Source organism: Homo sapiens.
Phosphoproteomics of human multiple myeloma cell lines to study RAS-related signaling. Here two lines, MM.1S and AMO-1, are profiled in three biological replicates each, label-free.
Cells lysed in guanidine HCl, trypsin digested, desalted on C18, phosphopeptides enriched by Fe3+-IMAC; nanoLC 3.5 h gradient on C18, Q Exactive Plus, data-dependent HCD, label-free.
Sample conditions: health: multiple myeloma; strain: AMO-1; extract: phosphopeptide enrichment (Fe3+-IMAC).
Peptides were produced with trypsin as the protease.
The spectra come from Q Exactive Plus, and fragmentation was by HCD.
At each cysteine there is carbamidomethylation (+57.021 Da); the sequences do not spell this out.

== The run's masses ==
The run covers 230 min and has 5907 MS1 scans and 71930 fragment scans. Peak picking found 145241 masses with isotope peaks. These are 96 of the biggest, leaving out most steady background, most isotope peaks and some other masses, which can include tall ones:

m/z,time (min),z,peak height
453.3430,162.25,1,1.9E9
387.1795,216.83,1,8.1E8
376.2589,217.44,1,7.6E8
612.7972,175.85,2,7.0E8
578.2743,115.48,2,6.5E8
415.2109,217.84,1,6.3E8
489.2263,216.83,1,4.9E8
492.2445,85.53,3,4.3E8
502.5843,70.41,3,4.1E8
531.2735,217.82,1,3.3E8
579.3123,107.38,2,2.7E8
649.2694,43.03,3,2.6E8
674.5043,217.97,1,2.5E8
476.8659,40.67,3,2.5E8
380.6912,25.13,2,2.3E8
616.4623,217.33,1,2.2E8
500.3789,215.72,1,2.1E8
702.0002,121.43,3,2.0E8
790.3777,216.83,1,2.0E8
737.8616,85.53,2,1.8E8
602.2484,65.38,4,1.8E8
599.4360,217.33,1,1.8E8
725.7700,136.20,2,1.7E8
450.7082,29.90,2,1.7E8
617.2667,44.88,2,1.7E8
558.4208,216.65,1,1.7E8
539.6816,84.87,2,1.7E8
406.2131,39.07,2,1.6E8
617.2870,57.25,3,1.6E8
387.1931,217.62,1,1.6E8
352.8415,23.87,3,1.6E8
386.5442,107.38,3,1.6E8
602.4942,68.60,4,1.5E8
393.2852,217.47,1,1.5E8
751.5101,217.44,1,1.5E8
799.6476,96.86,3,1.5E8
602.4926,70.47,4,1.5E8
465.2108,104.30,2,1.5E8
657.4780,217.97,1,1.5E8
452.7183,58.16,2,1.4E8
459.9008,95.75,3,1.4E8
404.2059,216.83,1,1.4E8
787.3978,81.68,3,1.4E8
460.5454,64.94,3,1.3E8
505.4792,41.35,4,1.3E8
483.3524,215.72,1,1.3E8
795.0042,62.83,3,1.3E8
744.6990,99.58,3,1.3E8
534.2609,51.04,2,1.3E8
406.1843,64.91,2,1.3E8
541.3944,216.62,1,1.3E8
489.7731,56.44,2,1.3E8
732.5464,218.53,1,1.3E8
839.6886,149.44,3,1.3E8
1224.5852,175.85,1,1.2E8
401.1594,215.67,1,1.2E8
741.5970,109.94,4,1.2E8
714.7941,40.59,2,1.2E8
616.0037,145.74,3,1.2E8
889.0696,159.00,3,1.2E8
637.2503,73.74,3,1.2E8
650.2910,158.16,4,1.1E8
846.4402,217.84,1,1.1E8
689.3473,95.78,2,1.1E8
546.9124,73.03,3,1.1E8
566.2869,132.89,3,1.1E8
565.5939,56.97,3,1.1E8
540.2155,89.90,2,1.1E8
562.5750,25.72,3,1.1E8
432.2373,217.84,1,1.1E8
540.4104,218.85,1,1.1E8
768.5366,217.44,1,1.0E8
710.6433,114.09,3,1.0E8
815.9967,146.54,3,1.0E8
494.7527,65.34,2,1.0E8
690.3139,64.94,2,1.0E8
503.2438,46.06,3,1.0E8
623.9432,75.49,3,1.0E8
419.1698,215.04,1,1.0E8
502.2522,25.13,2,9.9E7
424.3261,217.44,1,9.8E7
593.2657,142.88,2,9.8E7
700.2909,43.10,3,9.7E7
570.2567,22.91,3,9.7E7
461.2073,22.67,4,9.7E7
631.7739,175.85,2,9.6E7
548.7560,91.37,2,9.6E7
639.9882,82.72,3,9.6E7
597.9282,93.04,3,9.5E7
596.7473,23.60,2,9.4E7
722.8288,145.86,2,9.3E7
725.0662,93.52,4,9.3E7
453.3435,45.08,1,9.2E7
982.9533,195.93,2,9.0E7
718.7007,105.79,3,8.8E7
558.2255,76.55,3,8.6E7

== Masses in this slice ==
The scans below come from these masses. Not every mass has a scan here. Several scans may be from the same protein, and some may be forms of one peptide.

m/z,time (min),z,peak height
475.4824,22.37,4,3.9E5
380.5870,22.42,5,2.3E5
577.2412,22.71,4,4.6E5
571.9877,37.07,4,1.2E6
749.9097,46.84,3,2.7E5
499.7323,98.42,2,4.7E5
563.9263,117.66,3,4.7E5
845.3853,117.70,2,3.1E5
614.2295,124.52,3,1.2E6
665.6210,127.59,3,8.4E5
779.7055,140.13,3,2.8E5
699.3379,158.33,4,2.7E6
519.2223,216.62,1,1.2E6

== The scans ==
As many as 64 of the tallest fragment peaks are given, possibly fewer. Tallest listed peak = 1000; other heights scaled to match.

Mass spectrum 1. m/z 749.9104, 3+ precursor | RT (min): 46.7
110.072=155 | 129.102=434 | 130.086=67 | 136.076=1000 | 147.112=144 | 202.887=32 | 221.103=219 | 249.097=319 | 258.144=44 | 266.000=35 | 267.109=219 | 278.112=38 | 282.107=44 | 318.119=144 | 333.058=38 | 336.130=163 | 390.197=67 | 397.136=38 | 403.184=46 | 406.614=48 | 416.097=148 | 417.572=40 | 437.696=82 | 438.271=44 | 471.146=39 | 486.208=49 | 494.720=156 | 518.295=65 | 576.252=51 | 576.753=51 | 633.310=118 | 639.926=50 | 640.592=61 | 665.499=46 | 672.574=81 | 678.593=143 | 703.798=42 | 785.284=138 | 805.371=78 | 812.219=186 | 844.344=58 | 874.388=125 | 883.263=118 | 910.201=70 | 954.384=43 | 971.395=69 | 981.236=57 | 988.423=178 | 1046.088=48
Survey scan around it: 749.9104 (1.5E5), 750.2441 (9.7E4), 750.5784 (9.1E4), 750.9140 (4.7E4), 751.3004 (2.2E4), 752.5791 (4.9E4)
Matched peaks: 147.11 [y1 +K] | 390.20 [y3 +NE] | 518.30 [y4 +K] | 633.31 [y5 +D] | 805.37 [y7 +GD] | 403.18 [y7^2] | 267.11 [b2 +EH] | 129.10 [y1-H2O] | 130.09 [y1-NH3] | 258.14 [y2-H2O] | 874.39 [y8-H3PO4] | 437.70 [y8-H3PO4^2] | 988.42 [y9-H3PO4] | 494.72 [y9-H3PO4^2] | 576.25 [y10-H3PO4^2] | 249.10 [b2-H2O] | 336.13 [b3-H3PO4] | 416.10 [b3-H2O] | 910.20 [b7-H2O] | 981.24 [b8-H2O] | 278.11 [internal YN] | 110.07 [H immonium] | 136.08 [Y immonium] | 576.75 [y10-H3PO4^2 13C]
Best hit: EHS(ph)PDS(ph)DAYNS(ph)GDDKNEK
Posterior probability: 98%

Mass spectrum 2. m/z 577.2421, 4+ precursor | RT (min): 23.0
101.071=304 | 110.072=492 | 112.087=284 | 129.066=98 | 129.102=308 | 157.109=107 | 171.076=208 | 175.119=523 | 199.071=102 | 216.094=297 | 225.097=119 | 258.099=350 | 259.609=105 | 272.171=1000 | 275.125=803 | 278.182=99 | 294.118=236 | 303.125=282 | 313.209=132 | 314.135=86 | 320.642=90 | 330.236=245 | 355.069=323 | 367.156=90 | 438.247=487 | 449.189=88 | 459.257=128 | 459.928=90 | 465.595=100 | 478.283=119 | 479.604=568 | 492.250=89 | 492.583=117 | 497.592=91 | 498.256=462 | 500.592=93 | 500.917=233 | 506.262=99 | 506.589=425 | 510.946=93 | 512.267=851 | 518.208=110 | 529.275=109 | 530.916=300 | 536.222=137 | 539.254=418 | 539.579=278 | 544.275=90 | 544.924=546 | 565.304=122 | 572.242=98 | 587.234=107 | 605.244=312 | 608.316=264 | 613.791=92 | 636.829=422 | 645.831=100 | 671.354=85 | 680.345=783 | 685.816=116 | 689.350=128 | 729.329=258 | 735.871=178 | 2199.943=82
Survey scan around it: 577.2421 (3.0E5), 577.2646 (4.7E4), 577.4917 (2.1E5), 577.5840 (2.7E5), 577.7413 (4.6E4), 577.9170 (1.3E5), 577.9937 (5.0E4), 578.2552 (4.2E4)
Matched peaks: 175.12 [y1 +R] | 272.17 [y2 +P] | 536.22 [y4 +PS(ph)] | 275.13 [b2 +HH] | 449.19 [b4 +SS] | 225.10 [b4^2] | 157.11 [y1-H2O] | 438.25 [y4-H3PO4] | 613.79 [y10-H2O^2] | 645.83 [y12-H3PO4^2] | 685.82 [y12-H2O^2] | 689.35 [y13-H3PO4^2] | 729.33 [y13-H2O^2] | 216.09 [b4-H2O^2] | 518.21 [b5-H3PO4] | 259.61 [b5-H3PO4^2] | 605.24 [b6-H3PO4] | 303.13 [b6-H3PO4^2] | 367.16 [b7-H3PO4^2] | 101.07 [Q immonium] | 110.07 [H immonium] | 112.09 [R-NH3 immonium]
Best hit: HHSSS(ph)SQSGSSIQRHSPS(ph)PR
Posterior probability: 65%
Alternative assignments: HHSSSSQSGSSIQRHS(ph)PS(ph)PR (confidence 10%); HHSS(ph)SSQSGSSIQRHSPS(ph)PR (confidence 5%); HHS(ph)SSSQSGSSIQRHSPS(ph)PR (confidence 5%)

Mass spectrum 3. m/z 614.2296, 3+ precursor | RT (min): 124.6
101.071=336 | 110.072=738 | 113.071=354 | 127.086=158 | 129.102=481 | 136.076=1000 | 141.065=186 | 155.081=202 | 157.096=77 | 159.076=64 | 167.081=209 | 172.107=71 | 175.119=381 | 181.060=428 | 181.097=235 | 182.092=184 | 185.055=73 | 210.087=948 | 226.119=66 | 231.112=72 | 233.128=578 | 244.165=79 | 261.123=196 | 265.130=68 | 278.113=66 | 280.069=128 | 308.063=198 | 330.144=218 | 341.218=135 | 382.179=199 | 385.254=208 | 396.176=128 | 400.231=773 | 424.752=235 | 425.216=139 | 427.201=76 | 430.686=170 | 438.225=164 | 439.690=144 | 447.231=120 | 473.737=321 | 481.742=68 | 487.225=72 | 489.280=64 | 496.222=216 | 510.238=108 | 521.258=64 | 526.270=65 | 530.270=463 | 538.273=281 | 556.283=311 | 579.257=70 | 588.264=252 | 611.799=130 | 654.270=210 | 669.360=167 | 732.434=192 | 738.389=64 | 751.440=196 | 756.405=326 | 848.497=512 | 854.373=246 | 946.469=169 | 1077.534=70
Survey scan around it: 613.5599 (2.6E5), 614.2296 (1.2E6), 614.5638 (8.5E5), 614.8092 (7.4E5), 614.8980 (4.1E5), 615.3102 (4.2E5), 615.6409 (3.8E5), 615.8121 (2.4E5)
Matched peaks: 175.12 [y1 +R] | 400.23 [y3 +PQ] | 654.27 [y5 +SS(ph)] | 854.37 [y7 +SL] | 496.22 [y8^2 +H] | 588.26 [y10^2 +PS] | 556.28 [y5-H3PO4] | 669.36 [y6-H3PO4] | 756.41 [y7-H3PO4] | 447.23 [y8-H3PO4^2] | 1077.53 [y10-H3PO4] | 579.26 [y10-H2O^2] | 141.07 [b2-H3PO4] | 308.06 [b3-H3PO4] | 425.22 [internal SHSL] | 101.07 [Q immonium] | 110.07 [H immonium] | 136.08 [Y immonium]
Best hit: S(ph)AS(ph)PYPSHSLSS(ph)PQR
Posterior probability: 50%
Alternative assignments: SAS(ph)PY(ph)PSHSLSS(ph)PQR (confidence 20%); S(ph)AS(ph)PYPSHSLS(ph)SPQR (confidence 15%); SAS(ph)PY(ph)PSHSLS(ph)SPQR (confidence 5%)

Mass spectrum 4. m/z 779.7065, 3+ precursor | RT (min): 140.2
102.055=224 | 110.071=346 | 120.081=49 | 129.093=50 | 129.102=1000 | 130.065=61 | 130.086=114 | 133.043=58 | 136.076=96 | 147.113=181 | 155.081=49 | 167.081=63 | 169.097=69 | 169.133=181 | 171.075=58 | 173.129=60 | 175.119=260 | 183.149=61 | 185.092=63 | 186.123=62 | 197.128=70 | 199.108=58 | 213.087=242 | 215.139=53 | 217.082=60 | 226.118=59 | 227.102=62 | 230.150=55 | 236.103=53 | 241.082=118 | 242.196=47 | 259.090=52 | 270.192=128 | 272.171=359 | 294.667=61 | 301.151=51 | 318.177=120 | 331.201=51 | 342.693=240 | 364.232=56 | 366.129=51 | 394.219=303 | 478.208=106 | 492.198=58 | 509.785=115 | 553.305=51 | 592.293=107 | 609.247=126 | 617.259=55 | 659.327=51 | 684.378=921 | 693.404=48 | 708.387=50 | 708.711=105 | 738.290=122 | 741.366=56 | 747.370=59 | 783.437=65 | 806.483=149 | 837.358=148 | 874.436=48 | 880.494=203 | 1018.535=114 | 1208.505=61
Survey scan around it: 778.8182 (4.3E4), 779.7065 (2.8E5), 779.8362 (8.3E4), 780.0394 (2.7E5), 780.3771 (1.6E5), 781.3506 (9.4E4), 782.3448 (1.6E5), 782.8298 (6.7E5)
Matched peaks: 147.11 [y1 +K] | 318.18 [y3 +NG] | 478.21 [y4 +C] | 609.25 [y5 +M] | 738.29 [y6 +E] | 837.36 [y7 +V] | 155.08 [b2 +GP] | 492.20 [b4 +RT(ph)] | 129.10 [y1-H2O] | 130.09 [y1-NH3] | 186.12 [y2-H2O] | 301.15 [y3-NH3] | 394.22 [b4-H3PO4] | 294.67 [b6-H3PO4^2] | 102.06 [E immonium] | 133.04 [C(cam) immonium]
Best hit: GPRT(ph)PPITTKEELVEMCNGK
Posterior probability: 95%

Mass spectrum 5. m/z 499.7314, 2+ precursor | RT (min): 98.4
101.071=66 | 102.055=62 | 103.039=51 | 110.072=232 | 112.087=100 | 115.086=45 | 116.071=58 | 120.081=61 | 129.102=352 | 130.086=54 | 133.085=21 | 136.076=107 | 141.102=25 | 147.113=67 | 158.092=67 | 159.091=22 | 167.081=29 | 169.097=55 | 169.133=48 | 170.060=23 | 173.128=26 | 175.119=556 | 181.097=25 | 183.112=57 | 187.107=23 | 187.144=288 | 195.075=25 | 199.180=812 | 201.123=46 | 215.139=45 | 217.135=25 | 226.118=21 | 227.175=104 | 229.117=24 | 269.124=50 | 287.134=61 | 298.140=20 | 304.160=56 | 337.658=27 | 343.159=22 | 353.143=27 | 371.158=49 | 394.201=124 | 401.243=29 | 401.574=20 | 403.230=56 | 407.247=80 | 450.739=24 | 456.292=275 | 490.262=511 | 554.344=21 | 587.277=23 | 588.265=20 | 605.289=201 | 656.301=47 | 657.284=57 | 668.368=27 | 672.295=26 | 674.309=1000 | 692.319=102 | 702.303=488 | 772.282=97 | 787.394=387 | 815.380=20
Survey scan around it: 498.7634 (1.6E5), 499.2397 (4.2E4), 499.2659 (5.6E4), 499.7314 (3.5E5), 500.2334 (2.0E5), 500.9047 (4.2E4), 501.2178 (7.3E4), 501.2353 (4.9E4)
Matched peaks: 175.12 [y1 +R] | 304.16 [y2 +E] | 403.23 [y3 +V] | 490.26 [y4 +S] | 605.29 [y5 +D] | 772.28 [y6 +S(ph)] | 227.18 [b2 +LI] | 158.09 [y1-NH3] | 287.13 [y2-NH3] | 587.28 [y5-H2O] | 588.27 [y5-NH3] | 674.31 [y6-H3PO4] | 337.66 [y6-H3PO4^2] | 787.39 [y7-H3PO4] | 394.20 [y7-H3PO4^2] | 199.18 [a2] | 450.74 [parent-H3PO4^2] | 169.10 [internal SV-H2O] | 187.11 [internal SV] | 201.12 [internal VE-CO] | 229.12 [internal VE] | 102.06 [E immonium] | 112.09 [R-NH3 immonium]
Best hit: LIS(ph)DSVER
Posterior probability: 99%

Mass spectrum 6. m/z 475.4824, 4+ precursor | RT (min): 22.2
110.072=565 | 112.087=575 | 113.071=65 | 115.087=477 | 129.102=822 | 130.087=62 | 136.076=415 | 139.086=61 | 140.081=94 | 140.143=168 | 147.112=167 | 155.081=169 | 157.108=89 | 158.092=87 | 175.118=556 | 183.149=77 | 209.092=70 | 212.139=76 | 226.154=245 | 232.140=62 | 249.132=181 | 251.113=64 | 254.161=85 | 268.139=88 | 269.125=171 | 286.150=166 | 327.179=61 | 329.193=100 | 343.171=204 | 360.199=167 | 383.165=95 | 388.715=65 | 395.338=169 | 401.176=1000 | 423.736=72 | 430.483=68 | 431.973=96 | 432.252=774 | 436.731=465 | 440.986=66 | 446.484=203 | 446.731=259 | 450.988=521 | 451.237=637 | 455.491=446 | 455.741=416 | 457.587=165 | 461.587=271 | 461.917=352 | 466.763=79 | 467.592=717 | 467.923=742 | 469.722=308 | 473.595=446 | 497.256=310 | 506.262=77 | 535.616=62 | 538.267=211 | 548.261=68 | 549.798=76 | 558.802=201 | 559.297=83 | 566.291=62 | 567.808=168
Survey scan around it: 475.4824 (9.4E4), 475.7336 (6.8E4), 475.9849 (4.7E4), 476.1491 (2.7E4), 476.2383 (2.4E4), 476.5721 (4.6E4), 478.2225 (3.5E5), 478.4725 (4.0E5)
Matched peaks: 175.12 [y1 +R] | 232.14 [y2 +G] | 360.20 [y3 +Q] | 497.26 [y4 +H] | 249.13 [y4^2] | 327.18 [y5^2 +R] | 432.25 [y7^2 +PI] | 286.15 [b2 +ER] | 401.18 [b3 +D] | 343.17 [b5^2 +QR] | 157.11 [y1-H2O] | 158.09 [y1-NH3] | 423.74 [y7-NH3^2] | 466.76 [y8-H3PO4^2] | 558.80 [y10-H3PO4^2] | 268.14 [b2-H2O] | 269.13 [b2-NH3] | 383.17 [b3-H2O] | 469.72 [b8-H3PO4^2] | 450.99 [parent-H3PO4^4] | 110.07 [H immonium] | 112.09 [R-NH3 immonium] | 451.24 [parent-H3PO4^4 13C]
Best hit: ERDQRPSS(ph)PIRHQGR
Posterior probability: 85%
Alternative assignments: ERDQRPS(ph)SPIRHQGR (confidence 15%)

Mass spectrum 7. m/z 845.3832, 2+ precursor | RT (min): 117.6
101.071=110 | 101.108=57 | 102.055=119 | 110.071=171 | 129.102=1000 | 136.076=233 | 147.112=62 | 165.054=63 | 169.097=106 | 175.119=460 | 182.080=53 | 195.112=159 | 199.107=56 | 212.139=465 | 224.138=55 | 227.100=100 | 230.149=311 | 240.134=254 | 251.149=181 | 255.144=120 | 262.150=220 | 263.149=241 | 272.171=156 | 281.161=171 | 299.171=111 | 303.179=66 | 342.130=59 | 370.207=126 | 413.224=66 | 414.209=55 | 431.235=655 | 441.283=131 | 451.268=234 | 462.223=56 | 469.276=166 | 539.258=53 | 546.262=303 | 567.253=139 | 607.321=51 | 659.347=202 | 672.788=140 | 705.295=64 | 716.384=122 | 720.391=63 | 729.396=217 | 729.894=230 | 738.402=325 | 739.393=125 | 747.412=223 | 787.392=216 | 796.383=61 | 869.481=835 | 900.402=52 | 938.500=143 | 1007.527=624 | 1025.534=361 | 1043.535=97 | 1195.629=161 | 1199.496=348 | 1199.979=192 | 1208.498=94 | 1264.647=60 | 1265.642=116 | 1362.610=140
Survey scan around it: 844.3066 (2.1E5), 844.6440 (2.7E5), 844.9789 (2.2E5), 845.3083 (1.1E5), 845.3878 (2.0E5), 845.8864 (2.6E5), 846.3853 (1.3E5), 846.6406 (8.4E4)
Matched peaks: 175.12 [y1 +R] | 303.18 [y2 +Q] | 431.24 [y3 +Q] | 546.26 [y4 +D] | 659.35 [y5 +L] | 869.48 [y7 +PL] | 230.15 [b2 +KT] | 567.25 [b5 +S(ph)AV] | 413.22 [y3-H2O] | 414.21 [y3-NH3] | 938.50 [y8-H3PO4] | 1025.53 [y9-H3PO4] | 212.14 [b2-H2O] | 299.17 [b3-H3PO4] | 370.21 [b4-H3PO4] | 469.28 [b5-H3PO4] | 101.11 [a1] | 539.26 [a5] | 101.07 [Q immonium]
Best hit: KTS(ph)AVSS(ph)PLLDQQR
Posterior probability: 95%

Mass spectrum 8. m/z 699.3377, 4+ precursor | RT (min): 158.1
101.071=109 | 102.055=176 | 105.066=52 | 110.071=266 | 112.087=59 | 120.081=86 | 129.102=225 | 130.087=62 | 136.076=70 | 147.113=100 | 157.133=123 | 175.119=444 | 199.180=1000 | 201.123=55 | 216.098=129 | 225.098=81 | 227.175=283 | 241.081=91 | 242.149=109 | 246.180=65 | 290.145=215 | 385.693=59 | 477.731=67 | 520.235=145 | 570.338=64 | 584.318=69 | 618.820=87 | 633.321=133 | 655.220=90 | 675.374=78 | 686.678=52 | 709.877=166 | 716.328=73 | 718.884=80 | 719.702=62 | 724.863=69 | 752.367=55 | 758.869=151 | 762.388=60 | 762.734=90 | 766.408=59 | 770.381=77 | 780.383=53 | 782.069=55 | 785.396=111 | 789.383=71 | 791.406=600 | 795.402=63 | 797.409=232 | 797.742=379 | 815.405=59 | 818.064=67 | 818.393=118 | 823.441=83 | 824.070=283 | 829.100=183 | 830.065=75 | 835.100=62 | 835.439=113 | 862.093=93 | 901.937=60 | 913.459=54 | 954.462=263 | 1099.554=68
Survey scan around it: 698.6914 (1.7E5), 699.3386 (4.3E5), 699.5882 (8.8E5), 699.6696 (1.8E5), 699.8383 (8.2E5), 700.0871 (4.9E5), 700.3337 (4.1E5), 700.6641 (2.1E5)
Matched peaks: 175.12 [y1 +R] | 290.15 [y2 +D] | 520.24 [y4 +TE] | 633.32 [y5 +L] | 770.38 [y6 +H] | 385.69 [y6^2] | 954.46 [y8 +PS] | 477.73 [y8^2] | 227.18 [b2 +LL] | 752.37 [y6-H2O] | 199.18 [a2] | 101.07 [Q immonium] | 102.06 [E immonium] | 110.07 [H immonium] | 112.09 [R-NH3 immonium]
Best hit: LLS(ph)QVVRPQESRSLS(ph)PSHLTEDR
Posterior probability: 25%
Alternative assignments: LLSQVVRPQES(ph)RSLS(ph)PSHLTEDR (confidence 25%); LLSQVVRPQESRS(ph)LS(ph)PSHLTEDR (confidence 20%); LLS(ph)QVVRPQES(ph)RSLSPSHLTEDR (confidence 10%)

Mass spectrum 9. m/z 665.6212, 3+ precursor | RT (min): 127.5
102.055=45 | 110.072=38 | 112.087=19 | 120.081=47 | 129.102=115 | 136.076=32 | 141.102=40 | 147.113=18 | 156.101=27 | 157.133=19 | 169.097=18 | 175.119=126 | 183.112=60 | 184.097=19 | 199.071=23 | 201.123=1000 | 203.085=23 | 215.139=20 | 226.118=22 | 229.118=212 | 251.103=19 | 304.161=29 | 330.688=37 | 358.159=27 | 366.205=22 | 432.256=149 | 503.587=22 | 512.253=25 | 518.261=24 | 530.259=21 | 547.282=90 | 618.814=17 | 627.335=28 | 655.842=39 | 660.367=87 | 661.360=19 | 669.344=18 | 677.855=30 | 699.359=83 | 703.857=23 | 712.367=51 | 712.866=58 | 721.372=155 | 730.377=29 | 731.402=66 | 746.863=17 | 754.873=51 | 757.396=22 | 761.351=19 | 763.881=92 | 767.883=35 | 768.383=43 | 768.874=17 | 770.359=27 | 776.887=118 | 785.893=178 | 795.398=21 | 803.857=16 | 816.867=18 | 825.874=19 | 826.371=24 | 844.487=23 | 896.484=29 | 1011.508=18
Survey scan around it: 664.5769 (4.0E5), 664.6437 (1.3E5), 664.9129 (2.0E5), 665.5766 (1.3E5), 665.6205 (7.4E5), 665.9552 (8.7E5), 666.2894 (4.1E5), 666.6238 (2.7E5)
Matched peaks: 175.12 [y1 +R] | 304.16 [y2 +E] | 432.26 [y3 +K] | 547.28 [y4 +D] | 660.37 [y5 +L] | 330.69 [y5^2] | 731.40 [y6 +A] | 366.21 [y6^2] | 844.49 [y7 +L] | 229.12 [b2 +DL] | 358.16 [b3 +E] | 530.26 [y4-NH3] | 770.36 [y13-H3PO4^2] | 201.12 [a2] | 102.06 [E immonium] | 112.09 [R-NH3 immonium]
Best hit: DLES(ph)TSRDS(ph)LALDKER
Posterior probability: 30%
Alternative assignments: DLES(ph)TS(ph)RDSLALDKER (confidence 25%); DLES(ph)T(ph)SRDSLALDKER (confidence 15%); DLESTS(ph)RDS(ph)LALDKER (confidence 10%)

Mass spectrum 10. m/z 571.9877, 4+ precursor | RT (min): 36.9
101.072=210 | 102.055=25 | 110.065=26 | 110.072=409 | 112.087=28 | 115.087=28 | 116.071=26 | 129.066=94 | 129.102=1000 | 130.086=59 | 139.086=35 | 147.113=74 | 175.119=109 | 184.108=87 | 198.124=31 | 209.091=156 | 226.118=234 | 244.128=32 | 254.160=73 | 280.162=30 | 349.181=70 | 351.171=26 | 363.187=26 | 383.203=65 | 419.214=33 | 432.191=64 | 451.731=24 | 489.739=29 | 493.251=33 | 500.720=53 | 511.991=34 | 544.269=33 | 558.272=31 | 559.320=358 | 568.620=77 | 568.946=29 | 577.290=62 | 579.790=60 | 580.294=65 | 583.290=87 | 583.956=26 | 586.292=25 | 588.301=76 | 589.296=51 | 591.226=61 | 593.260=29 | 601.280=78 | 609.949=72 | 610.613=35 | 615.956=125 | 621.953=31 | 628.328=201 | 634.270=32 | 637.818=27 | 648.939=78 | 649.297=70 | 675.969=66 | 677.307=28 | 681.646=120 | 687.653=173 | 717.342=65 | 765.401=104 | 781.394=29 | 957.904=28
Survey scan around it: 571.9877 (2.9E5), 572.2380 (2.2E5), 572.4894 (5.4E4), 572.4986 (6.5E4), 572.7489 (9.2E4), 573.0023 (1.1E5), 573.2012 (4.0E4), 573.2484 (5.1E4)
Matched peaks: 175.12 [y1 +R] | 349.18 [y3 +SS] | 559.32 [y5 +PI] | 280.16 [y5^2] | 432.19 [y7^2 +HS(ph)] | 500.72 [y8^2 +H] | 593.26 [y10^2 +GQ] | 677.31 [y12^2 +PA] | 244.13 [b2 +DK] | 765.40 [y7-H3PO4] | 383.20 [y7-H3PO4^2] | 451.73 [y8-H3PO4^2] | 544.27 [y10-H3PO4^2] | 579.79 [y11-H3PO4^2] | 226.12 [b2-H2O] | 101.07 [Q immonium] | 110.07 [H immonium] | 112.09 [R-NH3 immonium] | 580.29 [y11-H3PO4^2 13C]
Best hit: DKPRS(ph)TS(ph)PAGQHHS(ph)PISSR
Posterior probability: 55%
Alternative assignments: DKPRST(ph)S(ph)PAGQHHS(ph)PISSR (confidence 30%); DKPRS(ph)T(ph)SPAGQHHS(ph)PISSR (confidence 5%)

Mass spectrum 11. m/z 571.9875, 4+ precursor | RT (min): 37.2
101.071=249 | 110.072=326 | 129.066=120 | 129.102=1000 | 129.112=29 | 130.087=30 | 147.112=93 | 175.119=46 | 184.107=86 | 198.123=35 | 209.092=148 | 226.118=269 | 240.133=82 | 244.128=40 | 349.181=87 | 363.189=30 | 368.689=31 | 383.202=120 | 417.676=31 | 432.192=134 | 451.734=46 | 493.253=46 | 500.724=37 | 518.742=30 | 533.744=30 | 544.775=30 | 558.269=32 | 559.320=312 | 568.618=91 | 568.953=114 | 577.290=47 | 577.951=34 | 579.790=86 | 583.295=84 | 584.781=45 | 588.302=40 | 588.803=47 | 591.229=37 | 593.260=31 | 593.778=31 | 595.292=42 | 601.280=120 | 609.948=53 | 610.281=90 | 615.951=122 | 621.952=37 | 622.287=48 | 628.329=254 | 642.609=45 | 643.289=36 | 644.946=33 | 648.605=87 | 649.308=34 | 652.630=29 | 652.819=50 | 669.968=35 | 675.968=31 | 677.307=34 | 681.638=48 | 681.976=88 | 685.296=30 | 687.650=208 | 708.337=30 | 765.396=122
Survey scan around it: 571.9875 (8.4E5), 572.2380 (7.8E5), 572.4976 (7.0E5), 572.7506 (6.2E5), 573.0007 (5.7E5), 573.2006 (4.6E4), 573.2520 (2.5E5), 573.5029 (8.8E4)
Matched peaks: 175.12 [y1 +R] | 349.18 [y3 +SS] | 559.32 [y5 +PI] | 432.19 [y7^2 +HS(ph)] | 500.72 [y8^2 +H] | 593.26 [y10^2 +GQ] | 677.31 [y12^2 +PA] | 244.13 [b2 +DK] | 765.40 [y7-H3PO4] | 383.20 [y7-H3PO4^2] | 451.73 [y8-H3PO4^2] | 579.79 [y11-H3PO4^2] | 226.12 [b2-H2O] | 417.68 [b7-H3PO4^2] | 101.07 [Q immonium] | 110.07 [H immonium] | 129.11 [R immonium]
Best hit: DKPRS(ph)TS(ph)PAGQHHS(ph)PISSR
Posterior probability: 65%
Alternative assignments: DKPRST(ph)S(ph)PAGQHHS(ph)PISSR (confidence 25%); DKPRS(ph)T(ph)SPAGQHHS(ph)PISSR (confidence 5%)

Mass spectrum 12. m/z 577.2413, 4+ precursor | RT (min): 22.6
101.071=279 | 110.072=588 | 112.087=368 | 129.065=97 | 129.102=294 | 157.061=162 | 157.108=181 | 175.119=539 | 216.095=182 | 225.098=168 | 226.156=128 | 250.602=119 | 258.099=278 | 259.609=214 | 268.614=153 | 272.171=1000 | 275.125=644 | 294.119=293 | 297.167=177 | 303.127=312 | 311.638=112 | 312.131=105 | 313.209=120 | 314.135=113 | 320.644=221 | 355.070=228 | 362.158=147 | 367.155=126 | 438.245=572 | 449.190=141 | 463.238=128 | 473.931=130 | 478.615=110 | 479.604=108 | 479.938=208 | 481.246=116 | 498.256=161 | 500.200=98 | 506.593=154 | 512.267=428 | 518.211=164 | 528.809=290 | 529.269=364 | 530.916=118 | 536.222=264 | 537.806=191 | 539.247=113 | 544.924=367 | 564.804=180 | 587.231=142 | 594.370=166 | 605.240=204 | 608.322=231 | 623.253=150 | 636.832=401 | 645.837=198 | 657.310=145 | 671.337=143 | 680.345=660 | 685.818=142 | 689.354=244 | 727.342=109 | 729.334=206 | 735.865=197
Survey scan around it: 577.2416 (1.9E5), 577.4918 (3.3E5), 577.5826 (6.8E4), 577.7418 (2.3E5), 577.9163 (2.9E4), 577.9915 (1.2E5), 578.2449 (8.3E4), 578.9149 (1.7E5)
Matched peaks: 175.12 [y1 +R] | 272.17 [y2 +P] | 536.22 [y4 +PS(ph)] | 268.61 [y4^2] | 623.25 [y5 +S] | 312.13 [y5^2] | 275.13 [b2 +HH] | 362.16 [b3 +S] | 449.19 [b4 +S] | 225.10 [b4^2] | 157.11 [y1-H2O] | 438.25 [y4-H3PO4] | 657.31 [y11-H2O^2] | 645.84 [y12-H3PO4^2] | 685.82 [y12-H2O^2] | 689.35 [y13-H3PO4^2] | 729.33 [y13-H2O^2] | 216.10 [b4-H2O^2] | 518.21 [b5-H3PO4] | 259.61 [b5-H3PO4^2] | 605.24 [b6-H3PO4] | 303.13 [b6-H3PO4^2] | 367.16 [b7-H3PO4^2] | 101.07 [Q immonium] | 110.07 [H immonium] | 112.09 [R-NH3 immonium]
Best hit: HHSSS(ph)SQSGSSIQRHSPS(ph)PR
Posterior probability: 55%
Alternative assignments: HHSSSSQSGSSIQRHS(ph)PS(ph)PR (confidence 25%); HHSS(ph)SSQSGSSIQRHSPS(ph)PR (confidence 5%); HHSSSS(ph)QSGSSIQRHSPS(ph)PR (confidence 5%)

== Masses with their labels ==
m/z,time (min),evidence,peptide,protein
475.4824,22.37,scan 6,ERDQRPSS(ph)PIRHQGR (site uncertain),ZC3H13
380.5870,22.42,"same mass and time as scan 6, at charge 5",ERDQRPSS(ph)PIRHQGR (site uncertain),ZC3H13
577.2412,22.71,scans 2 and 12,HHSSS(ph)SQSGSSIQRHSPS(ph)PR (site uncertain),ZC3H13
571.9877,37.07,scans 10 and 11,DKPRS(ph)TS(ph)PAGQHHS(ph)PISSR (site uncertain),ZC3H13
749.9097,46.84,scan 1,EHS(ph)PDS(ph)DAYNS(ph)GDDKNEK,ZC3H13
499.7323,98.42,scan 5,LIS(ph)DSVER,ZC3H13
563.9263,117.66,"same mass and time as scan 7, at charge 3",KTS(ph)AVSS(ph)PLLDQQR,ZC3H13
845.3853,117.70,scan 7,KTS(ph)AVSS(ph)PLLDQQR,ZC3H13
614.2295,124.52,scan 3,S(ph)AS(ph)PYPSHSLSS(ph)PQR (site uncertain),ZC3H13
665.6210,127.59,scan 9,DLES(ph)TSRDS(ph)LALDKER (only a guess),"ZC3H13, if the peptide is right"
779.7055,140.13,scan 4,GPRT(ph)PPITTKEELVEMCNGK,ZC3H13
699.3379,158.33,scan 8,LLS(ph)QVVRPQESRSLS(ph)PSHLTEDR (only a guess),"ZC3H13, if the peptide is right"
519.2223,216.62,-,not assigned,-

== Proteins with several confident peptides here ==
- Scans 1, 2, 3, 4, 5, 6, 7, 10, 11 and 12: 8 peptides of Zinc finger CCCH domain-containing protein 13 (ZC3H13, Q5T200). These scans cover residues 236-249, 312-350, 370-384, 636-650, 843-860, 1030-1049 and 1362-1369 of its 1668 residues. Scans 8 and 9 may belong here too.